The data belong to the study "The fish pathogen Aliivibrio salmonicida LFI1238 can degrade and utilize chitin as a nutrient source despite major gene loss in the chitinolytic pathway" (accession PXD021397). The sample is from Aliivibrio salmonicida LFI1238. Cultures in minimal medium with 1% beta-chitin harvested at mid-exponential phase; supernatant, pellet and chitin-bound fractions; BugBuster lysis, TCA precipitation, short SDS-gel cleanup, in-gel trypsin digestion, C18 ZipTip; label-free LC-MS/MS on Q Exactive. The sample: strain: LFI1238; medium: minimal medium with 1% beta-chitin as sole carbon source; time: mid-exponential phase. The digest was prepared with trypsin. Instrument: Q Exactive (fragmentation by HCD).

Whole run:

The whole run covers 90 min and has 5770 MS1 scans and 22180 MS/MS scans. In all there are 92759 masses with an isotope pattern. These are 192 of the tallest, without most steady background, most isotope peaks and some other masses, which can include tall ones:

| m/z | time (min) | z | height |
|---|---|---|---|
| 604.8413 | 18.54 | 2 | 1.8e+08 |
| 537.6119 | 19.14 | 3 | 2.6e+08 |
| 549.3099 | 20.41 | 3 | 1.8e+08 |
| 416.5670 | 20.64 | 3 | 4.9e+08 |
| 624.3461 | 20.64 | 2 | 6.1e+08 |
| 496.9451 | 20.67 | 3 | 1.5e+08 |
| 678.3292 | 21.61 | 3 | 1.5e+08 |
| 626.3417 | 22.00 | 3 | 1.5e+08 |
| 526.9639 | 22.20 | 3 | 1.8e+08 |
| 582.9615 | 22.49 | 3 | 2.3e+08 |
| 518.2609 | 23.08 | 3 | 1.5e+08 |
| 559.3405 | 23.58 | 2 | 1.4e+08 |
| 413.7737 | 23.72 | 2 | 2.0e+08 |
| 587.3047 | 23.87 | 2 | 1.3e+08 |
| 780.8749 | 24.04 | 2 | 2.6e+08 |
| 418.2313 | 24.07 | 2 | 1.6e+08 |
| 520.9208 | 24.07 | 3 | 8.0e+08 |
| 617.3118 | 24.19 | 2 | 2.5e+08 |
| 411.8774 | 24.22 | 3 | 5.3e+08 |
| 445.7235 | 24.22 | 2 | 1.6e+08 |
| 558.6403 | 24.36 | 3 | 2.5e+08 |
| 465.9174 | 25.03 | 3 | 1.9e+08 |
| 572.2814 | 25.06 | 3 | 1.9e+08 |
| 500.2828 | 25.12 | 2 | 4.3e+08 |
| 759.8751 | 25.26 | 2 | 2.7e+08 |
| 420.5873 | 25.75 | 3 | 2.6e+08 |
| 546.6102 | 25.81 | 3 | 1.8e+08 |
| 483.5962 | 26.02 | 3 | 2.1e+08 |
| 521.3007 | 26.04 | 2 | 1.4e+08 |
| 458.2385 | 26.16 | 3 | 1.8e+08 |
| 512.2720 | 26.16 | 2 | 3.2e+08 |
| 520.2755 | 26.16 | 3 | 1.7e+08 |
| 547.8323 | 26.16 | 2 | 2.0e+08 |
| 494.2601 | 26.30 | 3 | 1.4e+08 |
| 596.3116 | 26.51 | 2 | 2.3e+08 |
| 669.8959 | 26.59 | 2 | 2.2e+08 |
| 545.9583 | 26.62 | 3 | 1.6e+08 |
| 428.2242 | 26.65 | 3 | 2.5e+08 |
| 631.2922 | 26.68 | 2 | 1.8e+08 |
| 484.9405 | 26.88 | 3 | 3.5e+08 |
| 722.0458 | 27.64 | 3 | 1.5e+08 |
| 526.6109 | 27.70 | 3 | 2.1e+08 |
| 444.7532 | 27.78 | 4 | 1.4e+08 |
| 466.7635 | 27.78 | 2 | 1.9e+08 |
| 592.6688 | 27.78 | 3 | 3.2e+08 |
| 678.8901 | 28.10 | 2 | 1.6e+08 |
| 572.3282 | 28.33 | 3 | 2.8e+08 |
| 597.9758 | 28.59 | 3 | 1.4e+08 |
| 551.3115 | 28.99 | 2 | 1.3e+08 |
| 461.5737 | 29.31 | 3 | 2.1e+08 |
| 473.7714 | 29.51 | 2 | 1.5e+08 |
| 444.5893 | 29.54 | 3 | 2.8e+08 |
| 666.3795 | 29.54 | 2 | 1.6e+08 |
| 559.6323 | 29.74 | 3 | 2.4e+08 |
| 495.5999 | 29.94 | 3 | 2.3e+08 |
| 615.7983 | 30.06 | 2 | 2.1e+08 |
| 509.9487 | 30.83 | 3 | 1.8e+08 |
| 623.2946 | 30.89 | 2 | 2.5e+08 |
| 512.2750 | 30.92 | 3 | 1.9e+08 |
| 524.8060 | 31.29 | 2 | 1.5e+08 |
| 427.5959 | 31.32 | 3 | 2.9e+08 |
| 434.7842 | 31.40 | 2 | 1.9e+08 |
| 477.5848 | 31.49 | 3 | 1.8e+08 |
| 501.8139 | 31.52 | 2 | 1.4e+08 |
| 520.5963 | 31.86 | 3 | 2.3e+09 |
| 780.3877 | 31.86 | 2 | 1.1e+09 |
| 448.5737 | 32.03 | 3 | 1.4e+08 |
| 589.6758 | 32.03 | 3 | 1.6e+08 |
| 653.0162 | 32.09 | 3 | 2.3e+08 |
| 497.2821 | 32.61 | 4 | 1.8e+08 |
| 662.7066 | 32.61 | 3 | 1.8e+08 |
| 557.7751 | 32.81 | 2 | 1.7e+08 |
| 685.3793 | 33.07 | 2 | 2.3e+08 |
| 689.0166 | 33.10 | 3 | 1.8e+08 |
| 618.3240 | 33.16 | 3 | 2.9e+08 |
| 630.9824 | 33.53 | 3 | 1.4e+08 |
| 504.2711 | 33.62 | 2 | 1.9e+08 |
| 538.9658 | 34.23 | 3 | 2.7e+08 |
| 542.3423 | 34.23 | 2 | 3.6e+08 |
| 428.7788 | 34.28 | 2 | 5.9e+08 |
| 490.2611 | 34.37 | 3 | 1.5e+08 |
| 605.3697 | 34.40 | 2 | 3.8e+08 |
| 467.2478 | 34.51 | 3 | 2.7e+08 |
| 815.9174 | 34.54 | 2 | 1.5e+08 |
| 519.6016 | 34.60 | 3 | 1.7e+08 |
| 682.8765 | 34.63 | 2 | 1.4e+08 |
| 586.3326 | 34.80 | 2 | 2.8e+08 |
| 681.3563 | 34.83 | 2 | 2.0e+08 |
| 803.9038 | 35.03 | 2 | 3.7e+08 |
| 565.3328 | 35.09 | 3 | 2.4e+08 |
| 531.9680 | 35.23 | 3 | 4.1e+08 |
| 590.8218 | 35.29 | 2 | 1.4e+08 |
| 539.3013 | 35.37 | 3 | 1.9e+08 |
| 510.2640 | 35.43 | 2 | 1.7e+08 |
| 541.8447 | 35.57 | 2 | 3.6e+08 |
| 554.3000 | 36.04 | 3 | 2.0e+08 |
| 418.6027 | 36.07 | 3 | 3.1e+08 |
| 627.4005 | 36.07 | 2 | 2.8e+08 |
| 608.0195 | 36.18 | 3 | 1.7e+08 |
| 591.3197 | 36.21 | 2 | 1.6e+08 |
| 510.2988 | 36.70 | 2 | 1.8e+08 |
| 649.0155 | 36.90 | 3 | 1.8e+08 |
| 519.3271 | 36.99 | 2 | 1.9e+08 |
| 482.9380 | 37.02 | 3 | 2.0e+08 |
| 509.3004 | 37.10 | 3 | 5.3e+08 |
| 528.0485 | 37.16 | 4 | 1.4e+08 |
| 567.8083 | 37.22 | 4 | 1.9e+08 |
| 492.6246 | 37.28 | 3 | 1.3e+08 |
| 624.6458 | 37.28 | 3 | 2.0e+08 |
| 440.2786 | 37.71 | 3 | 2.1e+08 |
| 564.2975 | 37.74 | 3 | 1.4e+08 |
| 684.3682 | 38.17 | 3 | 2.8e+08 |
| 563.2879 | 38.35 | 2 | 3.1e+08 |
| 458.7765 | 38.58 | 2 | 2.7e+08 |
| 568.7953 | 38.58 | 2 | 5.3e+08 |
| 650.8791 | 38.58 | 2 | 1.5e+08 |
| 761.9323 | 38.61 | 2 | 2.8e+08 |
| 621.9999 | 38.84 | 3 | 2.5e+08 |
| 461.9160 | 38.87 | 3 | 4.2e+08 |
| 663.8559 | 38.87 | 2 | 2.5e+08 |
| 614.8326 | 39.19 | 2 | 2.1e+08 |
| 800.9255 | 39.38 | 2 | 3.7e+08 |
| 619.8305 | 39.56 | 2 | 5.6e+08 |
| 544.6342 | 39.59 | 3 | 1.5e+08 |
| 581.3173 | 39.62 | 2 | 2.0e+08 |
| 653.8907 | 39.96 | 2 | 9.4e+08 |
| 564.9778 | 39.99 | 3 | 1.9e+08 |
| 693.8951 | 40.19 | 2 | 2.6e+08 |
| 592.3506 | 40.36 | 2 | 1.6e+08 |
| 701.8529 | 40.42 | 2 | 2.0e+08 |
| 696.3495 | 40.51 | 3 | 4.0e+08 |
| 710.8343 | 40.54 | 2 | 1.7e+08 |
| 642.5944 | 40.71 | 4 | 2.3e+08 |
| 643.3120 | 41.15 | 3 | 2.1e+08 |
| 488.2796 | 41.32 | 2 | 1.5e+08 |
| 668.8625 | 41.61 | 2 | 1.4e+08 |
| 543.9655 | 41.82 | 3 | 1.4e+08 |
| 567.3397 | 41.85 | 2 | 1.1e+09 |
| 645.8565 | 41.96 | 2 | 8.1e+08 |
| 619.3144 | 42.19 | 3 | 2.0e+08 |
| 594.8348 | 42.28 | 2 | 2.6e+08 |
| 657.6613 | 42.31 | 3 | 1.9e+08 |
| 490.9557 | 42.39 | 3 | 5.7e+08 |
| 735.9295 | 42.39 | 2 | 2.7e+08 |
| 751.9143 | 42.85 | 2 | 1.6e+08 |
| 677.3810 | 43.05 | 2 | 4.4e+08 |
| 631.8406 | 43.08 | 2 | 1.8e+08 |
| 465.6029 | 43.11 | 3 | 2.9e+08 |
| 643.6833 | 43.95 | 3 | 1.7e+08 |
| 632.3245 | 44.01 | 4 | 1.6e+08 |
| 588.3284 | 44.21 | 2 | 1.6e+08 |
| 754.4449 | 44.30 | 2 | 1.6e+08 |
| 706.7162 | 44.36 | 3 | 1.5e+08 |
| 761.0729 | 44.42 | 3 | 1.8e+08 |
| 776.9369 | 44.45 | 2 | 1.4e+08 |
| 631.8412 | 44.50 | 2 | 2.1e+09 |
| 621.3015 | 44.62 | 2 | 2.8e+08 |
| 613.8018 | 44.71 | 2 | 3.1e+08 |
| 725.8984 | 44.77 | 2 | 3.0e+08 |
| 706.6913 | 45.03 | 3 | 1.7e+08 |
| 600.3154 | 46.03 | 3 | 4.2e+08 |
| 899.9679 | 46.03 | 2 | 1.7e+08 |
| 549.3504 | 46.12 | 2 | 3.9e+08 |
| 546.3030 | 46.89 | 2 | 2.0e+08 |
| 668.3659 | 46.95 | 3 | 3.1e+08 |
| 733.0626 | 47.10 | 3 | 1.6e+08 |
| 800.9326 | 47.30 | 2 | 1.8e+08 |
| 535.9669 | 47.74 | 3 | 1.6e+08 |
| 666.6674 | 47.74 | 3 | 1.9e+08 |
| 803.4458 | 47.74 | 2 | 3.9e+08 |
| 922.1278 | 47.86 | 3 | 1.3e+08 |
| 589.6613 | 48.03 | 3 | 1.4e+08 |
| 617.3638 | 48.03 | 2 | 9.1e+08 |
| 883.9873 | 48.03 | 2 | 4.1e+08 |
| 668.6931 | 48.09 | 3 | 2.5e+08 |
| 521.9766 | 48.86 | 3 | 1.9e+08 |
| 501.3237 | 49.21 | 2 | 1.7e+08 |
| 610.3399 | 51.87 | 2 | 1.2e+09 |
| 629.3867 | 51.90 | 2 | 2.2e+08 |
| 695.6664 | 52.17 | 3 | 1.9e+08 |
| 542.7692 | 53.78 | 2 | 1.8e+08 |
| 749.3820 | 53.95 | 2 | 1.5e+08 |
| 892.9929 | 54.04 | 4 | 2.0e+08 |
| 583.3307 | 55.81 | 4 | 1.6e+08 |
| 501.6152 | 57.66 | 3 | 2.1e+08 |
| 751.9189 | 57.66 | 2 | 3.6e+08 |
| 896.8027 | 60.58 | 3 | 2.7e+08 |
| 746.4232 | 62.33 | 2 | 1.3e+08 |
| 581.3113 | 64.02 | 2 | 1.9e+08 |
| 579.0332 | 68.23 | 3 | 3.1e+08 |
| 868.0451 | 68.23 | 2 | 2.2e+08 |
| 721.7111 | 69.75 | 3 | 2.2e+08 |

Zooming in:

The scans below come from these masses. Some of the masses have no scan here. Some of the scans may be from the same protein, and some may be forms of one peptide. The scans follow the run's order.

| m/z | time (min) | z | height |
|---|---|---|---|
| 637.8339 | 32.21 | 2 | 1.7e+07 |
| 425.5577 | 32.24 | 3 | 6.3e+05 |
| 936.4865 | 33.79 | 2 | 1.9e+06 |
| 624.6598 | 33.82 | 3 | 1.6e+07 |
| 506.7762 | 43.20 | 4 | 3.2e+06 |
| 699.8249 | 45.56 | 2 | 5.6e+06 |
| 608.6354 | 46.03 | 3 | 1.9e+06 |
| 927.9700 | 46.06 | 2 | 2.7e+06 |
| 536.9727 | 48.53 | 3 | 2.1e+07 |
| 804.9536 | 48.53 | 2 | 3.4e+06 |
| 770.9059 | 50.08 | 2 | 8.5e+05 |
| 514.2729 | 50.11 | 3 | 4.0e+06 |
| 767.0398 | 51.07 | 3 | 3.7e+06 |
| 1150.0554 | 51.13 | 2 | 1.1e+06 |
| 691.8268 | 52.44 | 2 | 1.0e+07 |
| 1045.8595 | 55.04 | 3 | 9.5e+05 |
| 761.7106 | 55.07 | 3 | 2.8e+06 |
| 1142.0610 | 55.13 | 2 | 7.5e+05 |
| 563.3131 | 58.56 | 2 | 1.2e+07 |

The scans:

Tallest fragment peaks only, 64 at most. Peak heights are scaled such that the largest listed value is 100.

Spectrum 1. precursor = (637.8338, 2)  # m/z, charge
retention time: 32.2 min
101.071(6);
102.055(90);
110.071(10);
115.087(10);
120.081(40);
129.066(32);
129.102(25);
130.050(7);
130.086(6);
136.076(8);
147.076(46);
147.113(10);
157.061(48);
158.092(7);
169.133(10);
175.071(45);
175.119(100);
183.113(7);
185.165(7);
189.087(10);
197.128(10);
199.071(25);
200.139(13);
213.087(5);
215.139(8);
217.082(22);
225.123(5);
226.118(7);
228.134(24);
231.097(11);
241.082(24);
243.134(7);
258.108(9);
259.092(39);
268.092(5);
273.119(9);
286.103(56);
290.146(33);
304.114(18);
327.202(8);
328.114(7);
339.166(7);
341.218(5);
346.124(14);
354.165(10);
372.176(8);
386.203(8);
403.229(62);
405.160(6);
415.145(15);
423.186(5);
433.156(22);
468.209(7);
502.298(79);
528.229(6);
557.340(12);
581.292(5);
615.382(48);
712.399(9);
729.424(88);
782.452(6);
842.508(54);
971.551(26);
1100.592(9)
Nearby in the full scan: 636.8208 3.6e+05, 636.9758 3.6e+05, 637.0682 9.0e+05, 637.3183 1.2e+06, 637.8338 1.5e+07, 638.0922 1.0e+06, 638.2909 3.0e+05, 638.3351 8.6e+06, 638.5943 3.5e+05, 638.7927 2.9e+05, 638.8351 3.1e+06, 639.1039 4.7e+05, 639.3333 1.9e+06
Possible sequences:
* SSEELNLVIDR, probability 0.99
Protein: Periplasmic protein involved in polysaccharide export (VSAL_I0277, B6EPI2)
Labelled peaks: 175.119 (y1), 102.055 (imm(E)), 729.424 (y6), 502.298 (y4), 403.229 (y3), 286.103 (b3-18), 842.508 (y7), 615.382 (y5), 157.061 (b2-18), 147.076 (a2), 175.071 (b2), 259.092 (internal-EE), 290.146 (y2), 971.551 (y8), 199.071 (internal-SE-18), 228.134 (internal-LN), 241.082 (internal-EE-18), 217.082 (internal-SE), 433.156 (b4), 304.114 (b3), 415.145 (b4-18), 346.124 (internal-SEE), 200.139 (internal-LN-28), 231.097 (internal-EE-28), 354.165 (internal-EEL-18), 189.087 (internal-SE-28), 1100.592 (y9), 273.119 (y2-17), 712.399 (y6-17), 327.202 (internal-NLV), 372.176 (internal-EEL), 386.203 (y3-17), 215.139 (internal-EL-28), 158.092 (y1-17), 328.114 (internal-SEE-18), 243.134 (internal-EL), 405.160 (a4), 528.229 (b5-18), 341.218 (internal-LNL), 225.123 (internal-EL-18)

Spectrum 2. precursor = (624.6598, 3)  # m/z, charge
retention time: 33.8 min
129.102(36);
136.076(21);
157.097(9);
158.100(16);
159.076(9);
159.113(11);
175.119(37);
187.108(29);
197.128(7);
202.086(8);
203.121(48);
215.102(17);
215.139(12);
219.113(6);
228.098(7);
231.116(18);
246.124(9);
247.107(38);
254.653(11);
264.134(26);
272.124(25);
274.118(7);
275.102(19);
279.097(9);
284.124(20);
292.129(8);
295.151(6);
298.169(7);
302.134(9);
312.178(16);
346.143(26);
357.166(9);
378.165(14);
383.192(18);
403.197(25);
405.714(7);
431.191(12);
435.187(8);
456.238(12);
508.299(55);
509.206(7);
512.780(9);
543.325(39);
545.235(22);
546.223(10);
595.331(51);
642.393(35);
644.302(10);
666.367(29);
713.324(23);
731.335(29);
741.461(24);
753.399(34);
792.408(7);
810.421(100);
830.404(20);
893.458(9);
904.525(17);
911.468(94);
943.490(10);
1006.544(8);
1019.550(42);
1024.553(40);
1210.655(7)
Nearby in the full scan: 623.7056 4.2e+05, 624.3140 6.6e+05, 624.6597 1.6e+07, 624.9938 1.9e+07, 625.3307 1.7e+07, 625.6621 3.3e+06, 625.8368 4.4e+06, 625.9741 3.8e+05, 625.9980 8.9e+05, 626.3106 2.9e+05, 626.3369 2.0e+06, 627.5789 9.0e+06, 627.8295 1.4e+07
Possible sequences:
* QYGVDVSVLTGSASPVHR, probability 0.99
Protein: Periplasmic protein involved in polysaccharide export (VSAL_I0277, B6EPI2)
Labelled peaks: 810.421 (y8), 911.468 (y9), 508.299 (y4), 595.331 (y5), 1024.553 (y10), 175.119 (y1), 129.102 (internal-GV-28), 753.399 (y7), 187.108 (internal-VS), 666.367 (y6), 731.335 (b7-18), 264.134 (a2), 272.124 (internal-GVD), 545.235 (b5-18), 136.076 (imm(Y)), 830.404 (b8-18), 284.124 (internal-DVS-18), 275.102 (b2-17), 215.102 (internal-VD), 312.178 (y2), 431.191 (b4-17), 215.139 (internal-LT), 456.238 (y9(2+)), 254.653 (y4(2+)), 159.113 (internal-VS-28), 546.223 (b5-17), 943.490 (b9-18), 644.302 (b6-18), 159.076 (internal-TG), 157.097 (internal-GV), 302.134 (internal-DVS), 512.780 (y10(2+)), 893.458 (y9-18), 1006.544 (y10-18), 292.129 (b2), 435.187 (internal-YGVD), 298.169 (y5(2+)), 197.128 (internal-PV), 1210.655 (y12), 405.714 (y8(2+)), 274.118 (b2-18), 792.408 (y8-18), 295.151 (y2-17)
Apparently also in the isolation window: MVDYVVPTGIR (2+, m/z 625.34): 231.116 (b2), 346.143 (b3), 509.206 (b4), 543.325 (y5), 642.393 (y6), 741.461 (y7), 904.525 (y8), 1019.550 (y9)

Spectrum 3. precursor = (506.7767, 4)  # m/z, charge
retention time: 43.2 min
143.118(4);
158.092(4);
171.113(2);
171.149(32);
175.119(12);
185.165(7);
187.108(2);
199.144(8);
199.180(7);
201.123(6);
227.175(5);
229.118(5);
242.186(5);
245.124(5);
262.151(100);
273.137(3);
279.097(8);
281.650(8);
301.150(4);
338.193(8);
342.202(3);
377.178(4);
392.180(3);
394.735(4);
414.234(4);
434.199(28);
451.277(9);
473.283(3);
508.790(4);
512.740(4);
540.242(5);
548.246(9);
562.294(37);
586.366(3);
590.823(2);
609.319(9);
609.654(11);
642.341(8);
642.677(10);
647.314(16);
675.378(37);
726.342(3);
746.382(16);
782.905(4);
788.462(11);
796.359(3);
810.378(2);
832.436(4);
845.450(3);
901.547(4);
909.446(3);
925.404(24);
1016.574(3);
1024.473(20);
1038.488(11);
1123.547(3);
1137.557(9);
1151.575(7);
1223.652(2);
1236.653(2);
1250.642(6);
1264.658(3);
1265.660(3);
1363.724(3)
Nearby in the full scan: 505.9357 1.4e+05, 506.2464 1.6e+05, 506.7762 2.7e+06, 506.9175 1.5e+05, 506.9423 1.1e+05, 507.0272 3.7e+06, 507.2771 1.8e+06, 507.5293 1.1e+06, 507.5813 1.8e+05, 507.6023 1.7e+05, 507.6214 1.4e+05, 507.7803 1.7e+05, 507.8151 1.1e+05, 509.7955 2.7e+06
Possible sequences:
* VVERFDVYDLLLKGDSR, probability 0.99
Protein: Periplasmic protein involved in polysaccharide export (VSAL_I0277, B6EPI2)
Labelled peaks: 262.151 (y2), 675.378 (y6), 562.294 (y5), 171.149 (a2), 434.199 (y4), 746.382 (b6), 175.119 (y1), 788.462 (y7), 609.654 (y15(3+) M+1), 642.677 (y16(3+) M+1), 609.319 (y15(3+)), 548.246 (internal-ERFD), 451.277 (y8(2+)), 279.097 (internal-YD), 281.650 (y5(2+)), 199.144 (b2), 338.193 (y6(2+)), 642.341 (y16(3+)), 199.180 (internal-LL-28), 201.123 (internal-VE-28), 227.175 (internal-LL), 229.118 (internal-VE), 242.186 (internal-LK), 245.124 (y2-17), 901.547 (y8), 508.790 (y9(2+)), 377.178 (y3), 158.092 (y1-17), 301.150 (internal-KGD), 414.234 (internal-LKGD), 394.735 (y7(2+)), 1016.574 (y9), 1123.547 (b9), 392.180 (internal-YDL), 273.137 (y5-17(2+)), 845.450 (b7), 342.202 (internal-DLL)

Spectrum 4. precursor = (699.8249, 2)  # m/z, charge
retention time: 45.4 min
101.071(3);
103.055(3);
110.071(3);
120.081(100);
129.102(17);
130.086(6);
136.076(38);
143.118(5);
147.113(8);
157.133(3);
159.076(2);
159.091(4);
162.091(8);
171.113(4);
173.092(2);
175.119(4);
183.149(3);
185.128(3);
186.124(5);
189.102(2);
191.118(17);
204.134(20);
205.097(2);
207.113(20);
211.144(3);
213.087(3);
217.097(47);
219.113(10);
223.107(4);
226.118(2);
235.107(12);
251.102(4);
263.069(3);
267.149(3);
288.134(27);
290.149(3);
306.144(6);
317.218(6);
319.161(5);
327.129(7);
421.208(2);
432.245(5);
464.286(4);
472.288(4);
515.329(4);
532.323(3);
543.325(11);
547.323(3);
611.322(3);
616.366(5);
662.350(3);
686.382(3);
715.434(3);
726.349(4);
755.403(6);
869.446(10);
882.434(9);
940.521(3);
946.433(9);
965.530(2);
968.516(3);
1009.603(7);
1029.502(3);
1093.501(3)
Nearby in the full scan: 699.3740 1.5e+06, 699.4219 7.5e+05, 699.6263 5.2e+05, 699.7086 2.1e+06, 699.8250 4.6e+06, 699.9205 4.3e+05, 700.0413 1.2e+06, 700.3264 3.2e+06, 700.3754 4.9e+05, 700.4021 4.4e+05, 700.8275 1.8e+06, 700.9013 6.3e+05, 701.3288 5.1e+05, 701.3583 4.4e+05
Possible sequences:
* FSAFGYDM(ox)FLGK, probability 0.99
Protein: Periplasmic protein involved in polysaccharide export (VSAL_I0277, B6EPI2)
Labelled peaks: 120.081 (imm(F)), 217.097 (b2-18), 136.076 (imm(Y)), 288.134 (b3-18), 204.134 (y2), 207.113 (a2), 129.102 (y1-18), 191.118 (internal-AF-28), 235.107 (b2), 219.113 (internal-AF), 882.434 (y8-64), 946.433 (y8), 147.113 (y1), 317.218 (y3), 306.144 (b3), 130.086 (y1-17), 186.124 (y2-18), 143.118 (internal-LG-28), 464.286 (y4), 171.113 (internal-LG), 726.349 (y6), 263.069 (internal-DM(ox)), 547.323 (y5-64), 662.350 (y6-64), 1093.501 (y9), 1029.502 (y9-64), 611.322 (y5), 159.076 (internal-SA), 205.097 (internal-FG)
Apparently also in the isolation window: RLSSVPDNVYSYVAIIDGK (3+, m/z 699.37): 319.161 (y3), 432.245 (y4), 543.325 (b5), 616.366 (y6), 715.434 (y7), 755.403 (b7), 869.446 (b8), 965.530 (y9), 968.516 (b9)

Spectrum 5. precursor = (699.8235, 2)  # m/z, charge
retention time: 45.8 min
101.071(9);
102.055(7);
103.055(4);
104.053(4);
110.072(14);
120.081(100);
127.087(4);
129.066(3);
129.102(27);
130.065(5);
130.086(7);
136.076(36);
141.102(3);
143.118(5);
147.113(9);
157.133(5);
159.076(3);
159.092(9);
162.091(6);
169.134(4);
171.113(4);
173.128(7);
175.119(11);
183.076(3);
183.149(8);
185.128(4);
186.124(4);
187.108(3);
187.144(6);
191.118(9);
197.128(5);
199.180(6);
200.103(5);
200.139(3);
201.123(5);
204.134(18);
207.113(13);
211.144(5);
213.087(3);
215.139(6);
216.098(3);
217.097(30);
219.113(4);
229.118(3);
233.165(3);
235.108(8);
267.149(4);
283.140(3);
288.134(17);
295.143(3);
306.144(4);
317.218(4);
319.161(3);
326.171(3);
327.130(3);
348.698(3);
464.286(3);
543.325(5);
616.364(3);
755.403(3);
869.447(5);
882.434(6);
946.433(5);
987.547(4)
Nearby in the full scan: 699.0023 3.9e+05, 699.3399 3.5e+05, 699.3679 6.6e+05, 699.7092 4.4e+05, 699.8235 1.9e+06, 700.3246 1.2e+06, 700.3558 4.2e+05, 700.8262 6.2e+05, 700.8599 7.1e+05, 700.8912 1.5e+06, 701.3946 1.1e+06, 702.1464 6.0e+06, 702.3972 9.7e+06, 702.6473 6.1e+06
Same precursor as scan 4 and at about the same time. Recurring here: scan 4's b2, b3, y1, y2, y3, y4 and y8.
Possible sequences:
* FSAFGYDM(ox)FLGK, probability 0.99
Protein: Periplasmic protein involved in polysaccharide export (VSAL_I0277, B6EPI2)
Labelled peaks: 120.081 (imm(F)), 136.076 (imm(Y)), 217.097 (b2-18), 129.102 (y1-18), 204.134 (y2), 288.134 (b3-18), 207.113 (a2), 147.113 (y1), 191.118 (internal-AF-28), 235.108 (b2), 130.086 (y1-17), 882.434 (y8-64), 946.433 (y8), 143.118 (internal-LG-28), 186.124 (y2-18), 306.144 (b3), 317.218 (y3), 171.113 (internal-LG), 219.113 (internal-AF), 104.053 (imm(M)), 159.076 (internal-SA), 187.108 (y2-17), 464.286 (y4)
Apparently also in the isolation window: RLSSVPDNVYSYVAIIDGK (3+, m/z 699.37): 319.161 (y3), 543.325 (b5), 616.364 (y6), 755.403 (b7), 869.447 (b8)

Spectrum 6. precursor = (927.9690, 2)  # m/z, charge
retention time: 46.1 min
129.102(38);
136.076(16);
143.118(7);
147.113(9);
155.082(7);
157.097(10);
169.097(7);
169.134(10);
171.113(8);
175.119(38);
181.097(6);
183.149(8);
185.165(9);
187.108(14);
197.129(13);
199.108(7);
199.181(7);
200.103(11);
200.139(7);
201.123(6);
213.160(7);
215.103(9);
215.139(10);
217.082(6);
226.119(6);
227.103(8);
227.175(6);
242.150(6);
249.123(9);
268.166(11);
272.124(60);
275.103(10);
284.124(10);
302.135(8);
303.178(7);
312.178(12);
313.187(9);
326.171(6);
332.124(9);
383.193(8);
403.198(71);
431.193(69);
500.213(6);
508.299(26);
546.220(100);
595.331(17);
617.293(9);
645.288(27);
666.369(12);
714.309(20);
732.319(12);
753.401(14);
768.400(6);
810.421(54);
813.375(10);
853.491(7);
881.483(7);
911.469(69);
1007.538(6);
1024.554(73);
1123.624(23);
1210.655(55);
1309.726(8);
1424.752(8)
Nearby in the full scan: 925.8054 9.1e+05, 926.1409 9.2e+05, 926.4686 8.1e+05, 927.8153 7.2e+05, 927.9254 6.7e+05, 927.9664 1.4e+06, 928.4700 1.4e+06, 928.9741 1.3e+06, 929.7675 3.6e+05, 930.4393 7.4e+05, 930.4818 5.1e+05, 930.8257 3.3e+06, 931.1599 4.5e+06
Compared with scan 2, the neutral mass is about 17.03 Da lighter. Recurring here: scan 2's y4, y5, y6, y7, y8, y9, y10 and y12. Moved by the same mass: scan 2's b2 to 275.103.
Possible sequences:
* (pyro)-QYGVDVSVLTGSASPVHR, probability 0.99
Protein: Periplasmic protein involved in polysaccharide export (VSAL_I0277, B6EPI2)
Labelled peaks: 546.220 (b5), 1024.554 (y10), 403.198 (a4), 431.193 (b4), 911.469 (y9), 272.124 (internal-GVD), 1210.655 (y12), 810.421 (y8), 129.102 (internal-GV-28), 175.119 (y1), 645.288 (b6), 508.299 (y4), 1123.624 (y11), 714.309 (b7-18), 595.331 (y5), 136.076 (imm(Y)), 753.401 (y7), 187.108 (internal-VS), 197.129 (internal-PV), 666.369 (y6), 312.178 (y2), 732.319 (b7), 275.103 (b2), 169.134 (internal-PV-28), 215.139 (internal-LT), 284.124 (internal-DVS-18), 157.097 (internal-GV), 813.375 (b8-18), 215.103 (internal-VD), 332.124 (b3), 185.165 (internal-VL-28), 617.293 (a6), 302.135 (internal-DVS), 1424.752 (y14), 1309.726 (y13), 213.160 (internal-VL), 169.097 (internal-VS-18)

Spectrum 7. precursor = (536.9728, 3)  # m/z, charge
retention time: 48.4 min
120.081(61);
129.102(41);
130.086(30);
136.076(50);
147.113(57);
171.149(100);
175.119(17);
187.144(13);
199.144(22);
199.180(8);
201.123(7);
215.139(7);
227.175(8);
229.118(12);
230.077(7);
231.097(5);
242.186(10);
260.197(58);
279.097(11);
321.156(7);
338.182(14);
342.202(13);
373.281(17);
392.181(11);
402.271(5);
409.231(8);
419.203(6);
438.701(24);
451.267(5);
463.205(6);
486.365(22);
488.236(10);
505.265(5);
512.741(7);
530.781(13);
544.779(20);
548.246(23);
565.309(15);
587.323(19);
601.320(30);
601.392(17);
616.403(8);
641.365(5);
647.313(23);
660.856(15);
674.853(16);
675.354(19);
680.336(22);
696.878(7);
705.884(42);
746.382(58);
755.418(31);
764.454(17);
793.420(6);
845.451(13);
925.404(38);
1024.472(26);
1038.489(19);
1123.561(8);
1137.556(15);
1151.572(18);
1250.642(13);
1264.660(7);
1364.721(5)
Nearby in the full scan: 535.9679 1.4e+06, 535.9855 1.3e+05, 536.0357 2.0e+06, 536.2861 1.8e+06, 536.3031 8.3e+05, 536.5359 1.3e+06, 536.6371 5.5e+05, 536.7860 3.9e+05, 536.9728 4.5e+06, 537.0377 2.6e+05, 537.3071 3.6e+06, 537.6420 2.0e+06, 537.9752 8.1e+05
Compared with scan 3, the neutral mass is about 415.18 Da lighter. The peaks in common include that scan's b2, b6 and b7. Shifted by that mass, divided by the ion's charge: that scan's y5 to 147.113 (y1 here), y6 to 260.197 (y2 here), y7 to 373.281 (y3 here), y7(2+) to 187.144 (y3(2+) here), y8 to 486.365 (y4 here).
Possible sequences:
* VVERFDVYDLLLK, probability 0.99
Protein: Periplasmic protein involved in polysaccharide export (VSAL_I0277, B6EPI2)
Labelled peaks: 171.149 (a2), 120.081 (imm(F)), 260.197 (y2), 746.382 (b6), 147.113 (y1), 136.076 (imm(Y)), 705.884 (y11(2+)), 129.102 (y1-18), 755.418 (y12(2+)), 130.086 (y1-17), 199.144 (b2), 486.365 (y4), 675.354 (b11(2+)), 601.392 (y5), 764.454 (y6), 373.281 (y3), 845.451 (b7), 342.202 (internal-DLL), 187.144 (y3(2+)), 229.118 (internal-VE), 392.181 (internal-YDL), 279.097 (internal-YD), 242.186 (y2-18), 227.175 (internal-LL), 199.180 (internal-LL-28), 201.123 (internal-VE-28), 696.878 (y11-18(2+)), 641.365 (y10(2+)), 505.265 (internal-YDLL)
Apparently also in the isolation window: FRDEGRDVLLFIDNIYR (4+, m/z 536.03): 175.119 (y1), 338.182 (y2), 419.203 (b3), 451.267 (y3), 548.246 (b4), 565.309 (y4), 680.336 (y5), 793.420 (y6)

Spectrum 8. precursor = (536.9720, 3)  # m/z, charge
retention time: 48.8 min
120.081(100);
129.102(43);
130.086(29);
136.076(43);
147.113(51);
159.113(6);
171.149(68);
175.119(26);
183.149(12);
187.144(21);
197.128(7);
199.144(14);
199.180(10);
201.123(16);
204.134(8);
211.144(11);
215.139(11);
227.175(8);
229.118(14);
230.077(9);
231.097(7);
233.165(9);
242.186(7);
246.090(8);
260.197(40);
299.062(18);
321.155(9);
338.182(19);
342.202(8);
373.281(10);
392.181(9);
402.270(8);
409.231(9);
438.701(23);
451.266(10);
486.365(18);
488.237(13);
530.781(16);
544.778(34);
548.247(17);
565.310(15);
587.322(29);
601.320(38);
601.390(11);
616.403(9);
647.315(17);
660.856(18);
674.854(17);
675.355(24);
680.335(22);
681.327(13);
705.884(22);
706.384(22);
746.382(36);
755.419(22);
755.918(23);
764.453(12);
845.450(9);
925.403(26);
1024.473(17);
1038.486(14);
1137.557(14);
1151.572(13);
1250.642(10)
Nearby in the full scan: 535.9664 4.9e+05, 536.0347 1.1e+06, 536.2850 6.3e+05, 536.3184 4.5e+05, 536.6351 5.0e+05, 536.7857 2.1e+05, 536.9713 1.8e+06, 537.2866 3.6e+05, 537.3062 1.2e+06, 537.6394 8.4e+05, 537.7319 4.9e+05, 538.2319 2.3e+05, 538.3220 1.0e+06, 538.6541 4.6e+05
The same precursor as scan 7 and at about the same time. Recurring here: scan 7's y2, y3, y3(2+), y4, y5, y6, y11(2+) and y12(2+).
Possible sequences:
* VVERFDVYDLLLK, probability 0.99
Protein: Periplasmic protein involved in polysaccharide export (VSAL_I0277, B6EPI2)
Labelled peaks: 120.081 (imm(F)), 171.149 (a2), 147.113 (y1), 136.076 (imm(Y)), 129.102 (y1-18), 260.197 (y2), 746.382 (b6), 130.086 (y1-17), 675.355 (b11(2+)), 755.918 (y12(2+) M+1), 706.384 (y11(2+) M+1), 755.419 (y12(2+)), 705.884 (y11(2+)), 187.144 (y3(2+)), 486.365 (y4), 201.123 (internal-VE-28), 199.144 (b2), 229.118 (internal-VE), 764.453 (y6), 601.390 (y5), 373.281 (y3), 199.180 (internal-LL-28), 392.181 (internal-YDL), 845.450 (b7), 227.175 (internal-LL), 342.202 (internal-DLL), 242.186 (y2-18)
Apparently also in the isolation window: FRDEGRDVLLFIDNIYR (4+, m/z 536.03): 175.119 (y1), 338.182 (y2), 451.266 (y3), 548.247 (b4), 565.310 (y4), 680.335 (y5)

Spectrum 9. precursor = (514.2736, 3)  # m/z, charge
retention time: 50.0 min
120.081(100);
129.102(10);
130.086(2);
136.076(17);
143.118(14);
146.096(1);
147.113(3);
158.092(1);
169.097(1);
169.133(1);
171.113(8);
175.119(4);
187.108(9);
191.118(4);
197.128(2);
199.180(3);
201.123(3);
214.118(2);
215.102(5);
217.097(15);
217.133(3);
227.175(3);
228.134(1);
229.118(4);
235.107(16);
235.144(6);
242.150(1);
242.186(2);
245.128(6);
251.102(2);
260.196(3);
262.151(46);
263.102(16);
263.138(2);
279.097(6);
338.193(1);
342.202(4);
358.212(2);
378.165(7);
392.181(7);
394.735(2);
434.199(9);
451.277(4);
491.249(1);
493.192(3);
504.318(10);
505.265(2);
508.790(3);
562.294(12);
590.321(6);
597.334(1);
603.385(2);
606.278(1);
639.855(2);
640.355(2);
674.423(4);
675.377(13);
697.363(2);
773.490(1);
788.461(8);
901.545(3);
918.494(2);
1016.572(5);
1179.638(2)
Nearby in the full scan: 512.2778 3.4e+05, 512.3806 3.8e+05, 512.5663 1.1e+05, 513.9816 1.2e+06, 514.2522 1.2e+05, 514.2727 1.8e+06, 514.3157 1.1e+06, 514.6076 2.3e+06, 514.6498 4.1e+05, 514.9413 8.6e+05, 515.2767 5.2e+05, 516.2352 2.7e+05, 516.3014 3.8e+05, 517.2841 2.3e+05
Compared with scan 3, this peptide measures about 483.28 Da lighter. Shared peaks include that scan's y6, y6(2+), y7, y7(2+), y8, y8(2+), y9 and y9(2+). Shifted by that mass: that scan's b6 to 263.102 (b2 here).
Possible sequences:
* FDVYDLLLKGDSR, probability 0.99
Protein: Periplasmic protein involved in polysaccharide export (VSAL_I0277, B6EPI2)
Labelled peaks: 120.081 (imm(F)), 262.151 (y2), 136.076 (imm(Y)), 263.102 (b2), 235.107 (a2), 675.377 (y6), 562.294 (y5), 187.108 (internal-DV-28), 434.199 (y4), 788.461 (y7), 378.165 (internal-DVY), 392.181 (internal-YDL), 279.097 (internal-YD), 590.321 (y10(2+)), 235.144 (internal-VY-28), 1016.572 (y9), 215.102 (internal-DV), 451.277 (y8(2+)), 175.119 (y1), 229.118 (internal-DL), 342.202 (internal-DLL), 201.123 (internal-DL-28), 901.545 (y8), 508.790 (y9(2+)), 199.180 (internal-LL-28), 493.192 (internal-DVYD), 227.175 (internal-LL), 640.355 (y11(2+) M+1), 639.855 (y11(2+)), 242.186 (internal-LK), 505.265 (internal-YDLL), 263.138 (internal-VY), 697.363 (y12(2+)), 394.735 (y7(2+)), 251.102 (internal-YD-28), 1179.638 (y10), 158.092 (y1-17), 491.249 (internal-VYDL), 338.193 (y6(2+))

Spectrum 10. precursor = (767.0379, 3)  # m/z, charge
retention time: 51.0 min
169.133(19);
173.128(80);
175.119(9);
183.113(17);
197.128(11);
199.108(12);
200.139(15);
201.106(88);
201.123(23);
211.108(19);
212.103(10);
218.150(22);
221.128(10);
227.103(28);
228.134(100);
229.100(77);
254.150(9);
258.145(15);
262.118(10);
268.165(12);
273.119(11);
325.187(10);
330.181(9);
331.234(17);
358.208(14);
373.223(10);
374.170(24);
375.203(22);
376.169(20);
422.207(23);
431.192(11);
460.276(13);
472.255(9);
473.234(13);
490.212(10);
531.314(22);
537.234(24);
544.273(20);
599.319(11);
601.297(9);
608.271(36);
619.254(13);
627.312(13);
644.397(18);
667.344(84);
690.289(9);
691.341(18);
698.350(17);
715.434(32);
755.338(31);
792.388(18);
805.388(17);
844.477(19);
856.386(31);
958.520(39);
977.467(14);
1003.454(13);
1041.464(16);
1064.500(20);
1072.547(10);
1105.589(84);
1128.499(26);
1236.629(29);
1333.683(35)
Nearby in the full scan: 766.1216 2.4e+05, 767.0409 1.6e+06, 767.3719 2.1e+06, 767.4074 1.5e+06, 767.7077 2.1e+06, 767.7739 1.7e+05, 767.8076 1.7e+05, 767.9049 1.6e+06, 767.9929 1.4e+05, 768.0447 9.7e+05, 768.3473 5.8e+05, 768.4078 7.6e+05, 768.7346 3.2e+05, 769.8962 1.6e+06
Possible sequences:
* LNFPEFGPVAVSGQTFADM(ox)QK, probability 0.99
Protein: Periplasmic protein involved in polysaccharide export (VSAL_I0277, B6EPI2)
Labelled peaks: 228.134 (b2), 608.271 (y5), 755.338 (y6), 856.386 (y7), 1128.499 (y10), 374.170 (internal-FPE), 537.234 (y4), 422.207 (y3), 375.203 (b3), 1064.500 (y10-64), 544.273 (y5-64), 211.108 (b2-17), 691.341 (y6-64), 792.388 (y7-64), 805.388 (b7), 1041.464 (y9), 200.139 (a2), 258.145 (y2-17), 977.467 (y9-64), 358.208 (y3-64), 473.234 (y4-64), 627.312 (internal-PEFGPV), 268.165 (internal-PVA), 431.192 (internal-PEFG), 273.119 (internal-SGQ), 1072.547 (b10), 325.187 (internal-GPVA), 472.255 (b4), 254.150 (internal-GPV), 601.297 (b5)
Apparently also in the isolation window: TVPMFNEALAELAK (2+, m/z 767.40): 201.123 (b2), 218.150 (y2), 331.234 (y3), 460.276 (y4), 531.314 (y5), 644.397 (y6), 715.434 (y7), 844.477 (y8), 958.520 (y9), 1105.589 (y10), 1236.629 (y11), 1333.683 (y12)

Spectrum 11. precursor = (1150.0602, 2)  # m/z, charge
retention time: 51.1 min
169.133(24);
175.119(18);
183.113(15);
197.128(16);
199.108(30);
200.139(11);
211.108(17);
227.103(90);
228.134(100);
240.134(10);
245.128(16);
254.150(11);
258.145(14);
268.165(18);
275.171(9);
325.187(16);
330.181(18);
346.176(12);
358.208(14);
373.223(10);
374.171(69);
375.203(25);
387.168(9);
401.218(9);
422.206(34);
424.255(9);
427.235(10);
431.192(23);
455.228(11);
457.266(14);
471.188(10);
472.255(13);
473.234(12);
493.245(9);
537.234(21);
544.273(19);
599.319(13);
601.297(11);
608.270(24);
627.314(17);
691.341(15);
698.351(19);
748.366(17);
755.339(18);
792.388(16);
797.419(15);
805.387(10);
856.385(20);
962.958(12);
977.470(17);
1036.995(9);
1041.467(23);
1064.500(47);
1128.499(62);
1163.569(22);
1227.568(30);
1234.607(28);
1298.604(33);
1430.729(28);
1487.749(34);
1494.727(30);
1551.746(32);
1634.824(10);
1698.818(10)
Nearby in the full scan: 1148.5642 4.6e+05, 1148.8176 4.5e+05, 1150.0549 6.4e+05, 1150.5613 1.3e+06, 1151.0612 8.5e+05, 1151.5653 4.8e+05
Same neutral mass as scan 10, in a different charge state and at about the same time. Shared peaks include scan 10's b7, y3, y4, y5, y6, y7, y9 and y10.
Possible sequences:
* LNFPEFGPVAVSGQTFADM(ox)QK, probability 0.99
Protein: Periplasmic protein involved in polysaccharide export (VSAL_I0277, B6EPI2)
Labelled peaks: 228.134 (b2), 227.103 (internal-PE), 374.171 (internal-FPE), 1128.499 (y10), 1064.500 (y10-64), 1487.749 (y15-64), 422.206 (y3), 1298.604 (y12), 1551.746 (y15), 199.108 (internal-PE-28), 1227.568 (y11), 1494.727 (y14), 1430.729 (y14-64), 1234.607 (y12-64), 375.203 (b3), 169.133 (internal-PV-28), 608.270 (y5), 1041.467 (y9), 431.192 (internal-PEFG), 1163.569 (y11-64), 537.234 (y4), 856.385 (y7), 544.273 (y5-64), 755.339 (y6), 268.165 (internal-PVA), 627.314 (internal-PEFGPV), 977.470 (y9-64), 211.108 (b2-17), 748.366 (b6), 197.128 (internal-PV), 792.388 (y7-64), 325.187 (internal-GPVA), 245.128 (internal-FP), 691.341 (y6-64), 358.208 (y3-64), 258.145 (y2-17), 472.255 (b4), 962.958 (y18(2+)), 473.234 (y4-64), 601.297 (b5), 254.150 (internal-GPV), 200.139 (a2), 455.228 (b4-17), 805.387 (b7), 1698.818 (y16), 1634.824 (y16-64), 401.218 (internal-FGPV), 275.171 (y2)

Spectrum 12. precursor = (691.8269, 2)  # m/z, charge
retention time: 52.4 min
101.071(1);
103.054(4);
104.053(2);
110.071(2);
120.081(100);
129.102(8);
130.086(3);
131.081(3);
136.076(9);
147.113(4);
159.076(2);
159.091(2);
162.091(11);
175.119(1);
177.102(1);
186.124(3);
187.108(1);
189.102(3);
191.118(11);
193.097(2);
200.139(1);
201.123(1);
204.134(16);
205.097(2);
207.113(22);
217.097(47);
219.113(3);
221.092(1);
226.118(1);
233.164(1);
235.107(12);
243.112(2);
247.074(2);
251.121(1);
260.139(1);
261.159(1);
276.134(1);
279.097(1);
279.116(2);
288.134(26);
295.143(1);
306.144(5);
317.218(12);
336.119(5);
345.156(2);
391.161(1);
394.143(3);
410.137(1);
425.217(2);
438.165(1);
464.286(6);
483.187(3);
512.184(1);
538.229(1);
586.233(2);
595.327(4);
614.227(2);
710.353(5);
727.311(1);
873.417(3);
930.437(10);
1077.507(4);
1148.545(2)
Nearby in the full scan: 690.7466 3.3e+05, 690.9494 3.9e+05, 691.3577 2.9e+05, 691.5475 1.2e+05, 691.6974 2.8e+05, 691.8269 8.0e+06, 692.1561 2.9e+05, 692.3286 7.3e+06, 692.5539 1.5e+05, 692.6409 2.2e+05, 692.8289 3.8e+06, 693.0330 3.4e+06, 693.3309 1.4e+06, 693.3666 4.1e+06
Relative to scan 5, the neutral mass is about 15.99 Da lighter. Recurring here: scan 5's b2, b3, y1, y2, y3 and y4. Shifted by that mass: that scan's y8 to 930.437.
Possible sequences:
* FSAFGYDMFLGK, probability 0.99
Protein: Periplasmic protein involved in polysaccharide export (VSAL_I0277, B6EPI2)
Labelled peaks: 120.081 (imm(F)), 217.097 (b2-18), 288.134 (b3-18), 207.113 (a2), 204.134 (y2), 317.218 (y3), 235.107 (b2), 191.118 (internal-AF-28), 930.437 (y8), 136.076 (imm(Y)), 129.102 (y1-18), 464.286 (y4), 336.119 (internal-GYD), 306.144 (b3), 710.353 (y6), 595.327 (y5), 147.113 (y1), 1077.507 (y9), 219.113 (internal-AF), 873.417 (y7), 394.143 (internal-DMF), 130.086 (y1-17), 186.124 (y2-18), 483.187 (internal-FGYD), 131.081 (internal-SA-28), 247.074 (internal-DM), 205.097 (internal-FG), 279.116 (internal-MF), 159.076 (internal-SA), 104.053 (imm(M)), 193.097 (internal-GY-28), 1148.545 (y10), 233.164 (internal-FL-28), 187.108 (y2-17), 251.121 (internal-MF-28), 279.097 (internal-YD), 410.137 (internal-YDM), 276.134 (internal-AFG), 177.102 (internal-FG-28), 261.159 (internal-FL), 221.092 (internal-GY)

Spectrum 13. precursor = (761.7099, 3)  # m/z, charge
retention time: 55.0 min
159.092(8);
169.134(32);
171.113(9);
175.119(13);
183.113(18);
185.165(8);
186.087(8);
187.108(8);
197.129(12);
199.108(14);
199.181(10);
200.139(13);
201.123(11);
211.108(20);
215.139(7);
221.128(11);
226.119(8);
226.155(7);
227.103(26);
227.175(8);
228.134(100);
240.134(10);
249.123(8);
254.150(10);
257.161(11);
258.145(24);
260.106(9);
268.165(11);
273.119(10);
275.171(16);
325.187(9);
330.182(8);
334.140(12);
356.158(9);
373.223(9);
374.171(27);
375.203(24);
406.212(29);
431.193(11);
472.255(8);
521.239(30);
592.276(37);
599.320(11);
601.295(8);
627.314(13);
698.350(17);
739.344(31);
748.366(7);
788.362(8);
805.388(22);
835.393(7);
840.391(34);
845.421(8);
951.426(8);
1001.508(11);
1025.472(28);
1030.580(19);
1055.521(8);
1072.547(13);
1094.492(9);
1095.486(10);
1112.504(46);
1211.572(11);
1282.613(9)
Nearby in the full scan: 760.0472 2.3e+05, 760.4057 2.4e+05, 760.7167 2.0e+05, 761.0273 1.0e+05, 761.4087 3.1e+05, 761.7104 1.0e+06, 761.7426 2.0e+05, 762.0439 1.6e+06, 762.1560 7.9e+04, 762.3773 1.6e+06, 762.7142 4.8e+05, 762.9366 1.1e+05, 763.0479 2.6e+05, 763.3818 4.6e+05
Against scan 10, this peptide measures about 15.98 Da lighter. The peaks in common include scan 10's b2, b3, b4, b5, b7 and b10. Shifted by that mass: scan 10's y3 to 406.212, y4 to 521.239, y5 to 592.276, y6 to 739.344, y7 to 840.391.
Possible sequences:
* LNFPEFGPVAVSGQTFADMQK, probability 0.99
Protein: Periplasmic protein involved in polysaccharide export (VSAL_I0277, B6EPI2)
Labelled peaks: 228.134 (b2), 1112.504 (y10), 592.276 (y5), 840.391 (y7), 169.134 (internal-PV-28), 739.344 (y6), 521.239 (y4), 406.212 (y3), 1025.472 (y9), 374.171 (internal-FPE), 227.103 (internal-PE), 375.203 (b3), 258.145 (y2-17), 805.388 (b7), 211.108 (b2-17), 275.171 (y2), 199.108 (internal-PE-28), 627.314 (internal-PEFGPV), 200.139 (a2), 1072.547 (b10), 197.129 (internal-PV), 334.140 (internal-EFG), 1211.572 (y11), 257.161 (y2-18), 221.128 (internal-TF-28), 431.193 (internal-PEFG), 1001.508 (b9), 268.165 (internal-PVA), 273.119 (internal-SGQ), 1095.486 (y10-17), 254.150 (internal-GPV), 1094.492 (y10-18), 325.187 (internal-GPVA), 260.106 (internal-MQ), 171.113 (internal-VA), 1282.613 (y12), 356.158 (internal-FPE-18), 951.426 (y8-17), 601.295 (b5), 186.087 (internal-GQ), 788.362 (b7-17), 187.108 (internal-VS), 472.255 (b4), 249.123 (internal-TF), 1055.521 (b10-17), 748.366 (b6)

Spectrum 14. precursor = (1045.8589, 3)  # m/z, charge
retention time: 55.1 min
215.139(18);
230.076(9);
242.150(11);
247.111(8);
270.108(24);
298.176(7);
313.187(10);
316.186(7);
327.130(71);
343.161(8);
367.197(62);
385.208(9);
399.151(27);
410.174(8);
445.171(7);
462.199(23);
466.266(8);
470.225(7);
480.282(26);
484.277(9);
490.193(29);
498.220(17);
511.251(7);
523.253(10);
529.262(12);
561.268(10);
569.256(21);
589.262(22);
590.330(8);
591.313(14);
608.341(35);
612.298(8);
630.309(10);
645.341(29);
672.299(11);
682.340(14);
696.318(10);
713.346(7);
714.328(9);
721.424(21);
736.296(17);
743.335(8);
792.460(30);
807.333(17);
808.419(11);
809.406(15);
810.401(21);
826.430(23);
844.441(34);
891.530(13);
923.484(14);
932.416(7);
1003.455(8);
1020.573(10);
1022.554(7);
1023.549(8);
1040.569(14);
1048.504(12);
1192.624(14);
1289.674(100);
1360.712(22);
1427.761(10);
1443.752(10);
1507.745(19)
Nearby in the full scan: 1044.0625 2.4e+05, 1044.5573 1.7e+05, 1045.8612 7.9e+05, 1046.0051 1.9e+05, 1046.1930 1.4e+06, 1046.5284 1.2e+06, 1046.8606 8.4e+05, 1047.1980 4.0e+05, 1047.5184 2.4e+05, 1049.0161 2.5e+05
Possible sequences:
* TLTSVDNLPVPNDYVM(ox)APGDEVAIQIYGK, probability 0.99
Protein: Periplasmic protein involved in polysaccharide export (VSAL_I0277, B6EPI2)
Labelled peaks: 1289.674 (y12), 327.130 (internal-PND), 367.197 (y3), 608.341 (y5), 844.441 (b8), 792.460 (y7), 490.193 (internal-PNDY), 645.341 (y12(2+)), 399.151 (internal-PGDE), 480.282 (y4), 270.108 (internal-PGD), 826.430 (b8-18), 589.262 (internal-PNDYV), 1360.712 (y13), 569.256 (internal-PGDEVA), 721.424 (y6), 1507.745 (y14), 215.139 (b2), 498.220 (internal-PGDEV), 736.296 (internal-PNDYVM(ox)), 1192.624 (y11), 591.313 (y5-17), 1040.569 (b10), 923.484 (b9-18), 891.530 (y8), 1048.504 (y19(2+)), 242.150 (internal-IQ), 313.187 (internal-AIQ), 1020.573 (y9), 1443.752 (y14-64), 523.253 (internal-PVPND), 385.208 (b4-18), 484.277 (b5-18), 230.076 (internal-DN), 714.328 (b7-17), 1023.549 (b10-18 M+1), 247.111 (internal-VM(ox)), 410.174 (internal-YVM(ox)), 343.161 (internal-DNL), 1022.554 (b10-18), 713.346 (b7-18), 298.176 (b3-18), 316.186 (b3)

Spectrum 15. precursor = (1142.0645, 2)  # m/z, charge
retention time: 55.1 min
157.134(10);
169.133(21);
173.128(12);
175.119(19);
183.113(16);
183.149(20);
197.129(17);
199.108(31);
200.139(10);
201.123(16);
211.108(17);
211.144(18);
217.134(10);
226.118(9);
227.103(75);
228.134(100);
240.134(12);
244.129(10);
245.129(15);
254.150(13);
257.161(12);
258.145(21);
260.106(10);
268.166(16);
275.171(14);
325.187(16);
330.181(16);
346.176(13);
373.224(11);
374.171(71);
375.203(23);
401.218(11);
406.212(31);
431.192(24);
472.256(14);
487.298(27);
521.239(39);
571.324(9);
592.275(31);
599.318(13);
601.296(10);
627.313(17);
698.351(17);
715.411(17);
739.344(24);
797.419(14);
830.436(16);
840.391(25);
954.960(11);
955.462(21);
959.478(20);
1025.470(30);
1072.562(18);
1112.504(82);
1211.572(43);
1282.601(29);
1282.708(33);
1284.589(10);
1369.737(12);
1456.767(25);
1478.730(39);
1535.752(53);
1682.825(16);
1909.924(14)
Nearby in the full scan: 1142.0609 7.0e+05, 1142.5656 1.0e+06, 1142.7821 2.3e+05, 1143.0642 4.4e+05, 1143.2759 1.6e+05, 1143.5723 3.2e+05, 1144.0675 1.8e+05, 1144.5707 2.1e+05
The same neutral mass as scan 13, in a different charge state and at about the same time. Shared peaks include that scan's y4, y5, y6, y7, y9, y10, y11 and y12.
Possible sequences:
* LNFPEFGPVAVSGQTFADMQK, probability 0.99
Protein: Periplasmic protein involved in polysaccharide export (VSAL_I0277, B6EPI2)
Labelled peaks: 228.134 (b2), 1112.504 (y10), 227.103 (internal-PE), 374.171 (internal-FPE), 1535.752 (y15), 1211.572 (y11), 1478.730 (y14), 521.239 (y4), 199.108 (internal-PE-28), 406.212 (y3), 592.275 (y5), 1025.470 (y9), 1282.601 (y12), 840.391 (y7), 431.192 (internal-PEFG), 739.344 (y6), 375.203 (b3), 258.145 (y2-17), 955.462 (y18(2+) M+1), 169.133 (internal-PV-28), 211.108 (b2-17), 197.129 (internal-PV), 627.313 (internal-PEFGPV), 325.187 (internal-GPVA), 1682.825 (y16), 268.166 (internal-PVA), 245.129 (internal-FP), 275.171 (y2), 472.256 (b4), 254.150 (internal-GPV), 257.161 (y2-18), 954.960 (y18(2+)), 401.218 (internal-FGPV), 217.134 (internal-FP-28), 601.296 (b5), 244.129 (internal-VSG), 200.139 (a2), 260.106 (internal-MQ), 226.118 (internal-VSG-18)

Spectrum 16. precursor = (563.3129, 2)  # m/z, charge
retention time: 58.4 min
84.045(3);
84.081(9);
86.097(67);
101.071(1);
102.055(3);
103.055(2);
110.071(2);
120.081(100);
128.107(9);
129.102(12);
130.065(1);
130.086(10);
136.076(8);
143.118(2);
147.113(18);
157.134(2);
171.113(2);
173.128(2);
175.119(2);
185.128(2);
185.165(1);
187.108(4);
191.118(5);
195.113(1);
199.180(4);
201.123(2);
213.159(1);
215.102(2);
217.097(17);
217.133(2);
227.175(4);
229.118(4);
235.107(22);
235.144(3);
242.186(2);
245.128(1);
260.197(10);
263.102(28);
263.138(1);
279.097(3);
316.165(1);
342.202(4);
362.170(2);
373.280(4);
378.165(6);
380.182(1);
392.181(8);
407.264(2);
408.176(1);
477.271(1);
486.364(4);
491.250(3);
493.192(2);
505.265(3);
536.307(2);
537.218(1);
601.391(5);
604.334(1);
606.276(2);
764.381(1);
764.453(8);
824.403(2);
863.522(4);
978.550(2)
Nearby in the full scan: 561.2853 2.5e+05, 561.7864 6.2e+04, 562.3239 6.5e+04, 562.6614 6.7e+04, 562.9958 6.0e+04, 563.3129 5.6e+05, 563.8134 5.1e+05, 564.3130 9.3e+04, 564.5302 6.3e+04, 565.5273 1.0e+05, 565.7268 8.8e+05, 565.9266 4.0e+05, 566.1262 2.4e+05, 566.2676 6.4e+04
Relative to scan 9, the neutral mass is about 415.19 Da lighter. The peaks in common include that scan's b2. Moved by the same mass: that scan's y6 to 260.197 (y2 here), y7 to 373.280 (y3 here), y8 to 486.364 (y4 here), y9 to 601.391 (y5 here), y10 to 764.453 (y6 here).
Possible sequences:
* FDVYDLLLK, probability 0.99
Protein: Periplasmic protein involved in polysaccharide export (VSAL_I0277, B6EPI2)
Labelled peaks: 120.081 (imm(F)), 86.097 (imm(L/I)), 263.102 (b2), 235.107 (a2), 147.113 (y1), 129.102 (y1-18), 260.197 (y2), 130.086 (y1-17), 84.081 (imm(K-17)), 392.181 (internal-YDL), 136.076 (imm(Y)), 764.453 (y6), 378.165 (internal-DVY), 601.391 (y5), 863.522 (y7), 486.364 (y4), 342.202 (internal-DLL), 373.280 (y3), 229.118 (internal-DL), 227.175 (internal-LL), 199.180 (internal-LL-28), 187.108 (internal-DV-28), 505.265 (internal-YDLL), 491.250 (internal-VYDL), 235.144 (internal-VY-28), 279.097 (internal-YD), 215.102 (internal-DV), 493.192 (internal-DVYD), 978.550 (y8), 201.123 (internal-DL-28), 362.170 (b3), 242.186 (y2-18), 263.138 (internal-VY)

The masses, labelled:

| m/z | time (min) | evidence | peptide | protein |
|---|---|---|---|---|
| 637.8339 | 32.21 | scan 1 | SSEELNLVIDR | Periplasmic protein involved in polysaccharide export (B6EPI2) |
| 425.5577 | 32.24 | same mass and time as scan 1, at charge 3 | SSEELNLVIDR | Periplasmic protein involved in polysaccharide export (B6EPI2) |
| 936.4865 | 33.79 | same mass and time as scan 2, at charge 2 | QYGVDVSVLTGSASPVHR | Periplasmic protein involved in polysaccharide export (B6EPI2) |
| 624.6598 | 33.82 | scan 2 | QYGVDVSVLTGSASPVHR | Periplasmic protein involved in polysaccharide export (B6EPI2) |
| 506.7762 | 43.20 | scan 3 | VVERFDVYDLLLKGDSR | Periplasmic protein involved in polysaccharide export (B6EPI2) |
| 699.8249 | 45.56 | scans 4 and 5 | FSAFGYDM(ox)FLGK | Periplasmic protein involved in polysaccharide export (B6EPI2) |
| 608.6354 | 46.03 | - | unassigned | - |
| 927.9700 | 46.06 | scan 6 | (pyro)-QYGVDVSVLTGSASPVHR | Periplasmic protein involved in polysaccharide export (B6EPI2) |
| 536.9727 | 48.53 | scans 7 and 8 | VVERFDVYDLLLK | Periplasmic protein involved in polysaccharide export (B6EPI2) |
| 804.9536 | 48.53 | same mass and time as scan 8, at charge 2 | VVERFDVYDLLLK | Periplasmic protein involved in polysaccharide export (B6EPI2) |
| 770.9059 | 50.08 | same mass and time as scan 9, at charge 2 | FDVYDLLLKGDSR | Periplasmic protein involved in polysaccharide export (B6EPI2) |
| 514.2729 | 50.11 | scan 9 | FDVYDLLLKGDSR | Periplasmic protein involved in polysaccharide export (B6EPI2) |
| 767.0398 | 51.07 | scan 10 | LNFPEFGPVAVSGQTFADM(ox)QK | Periplasmic protein involved in polysaccharide export (B6EPI2) |
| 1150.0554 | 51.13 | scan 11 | LNFPEFGPVAVSGQTFADM(ox)QK | Periplasmic protein involved in polysaccharide export (B6EPI2) |
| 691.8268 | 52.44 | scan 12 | FSAFGYDMFLGK | Periplasmic protein involved in polysaccharide export (B6EPI2) |
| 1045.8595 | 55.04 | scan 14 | TLTSVDNLPVPNDYVM(ox)APGDEVAIQIYGK | Periplasmic protein involved in polysaccharide export (B6EPI2) |
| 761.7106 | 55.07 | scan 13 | LNFPEFGPVAVSGQTFADMQK | Periplasmic protein involved in polysaccharide export (B6EPI2) |
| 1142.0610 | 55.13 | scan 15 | LNFPEFGPVAVSGQTFADMQK | Periplasmic protein involved in polysaccharide export (B6EPI2) |
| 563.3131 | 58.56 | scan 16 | FDVYDLLLK | Periplasmic protein involved in polysaccharide export (B6EPI2) |

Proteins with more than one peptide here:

- Scans 1, 2, 3, 4, 5, 6, 7, 8, 9, 10, 11, 12, 13, 14, 15 and 16: 9 peptides of Periplasmic protein involved in polysaccharide export (VSAL_I0277, B6EPI2). These scans cover residues 46-63, 90-101, 104-143, 147-167 and 241-257 of its 869 residues.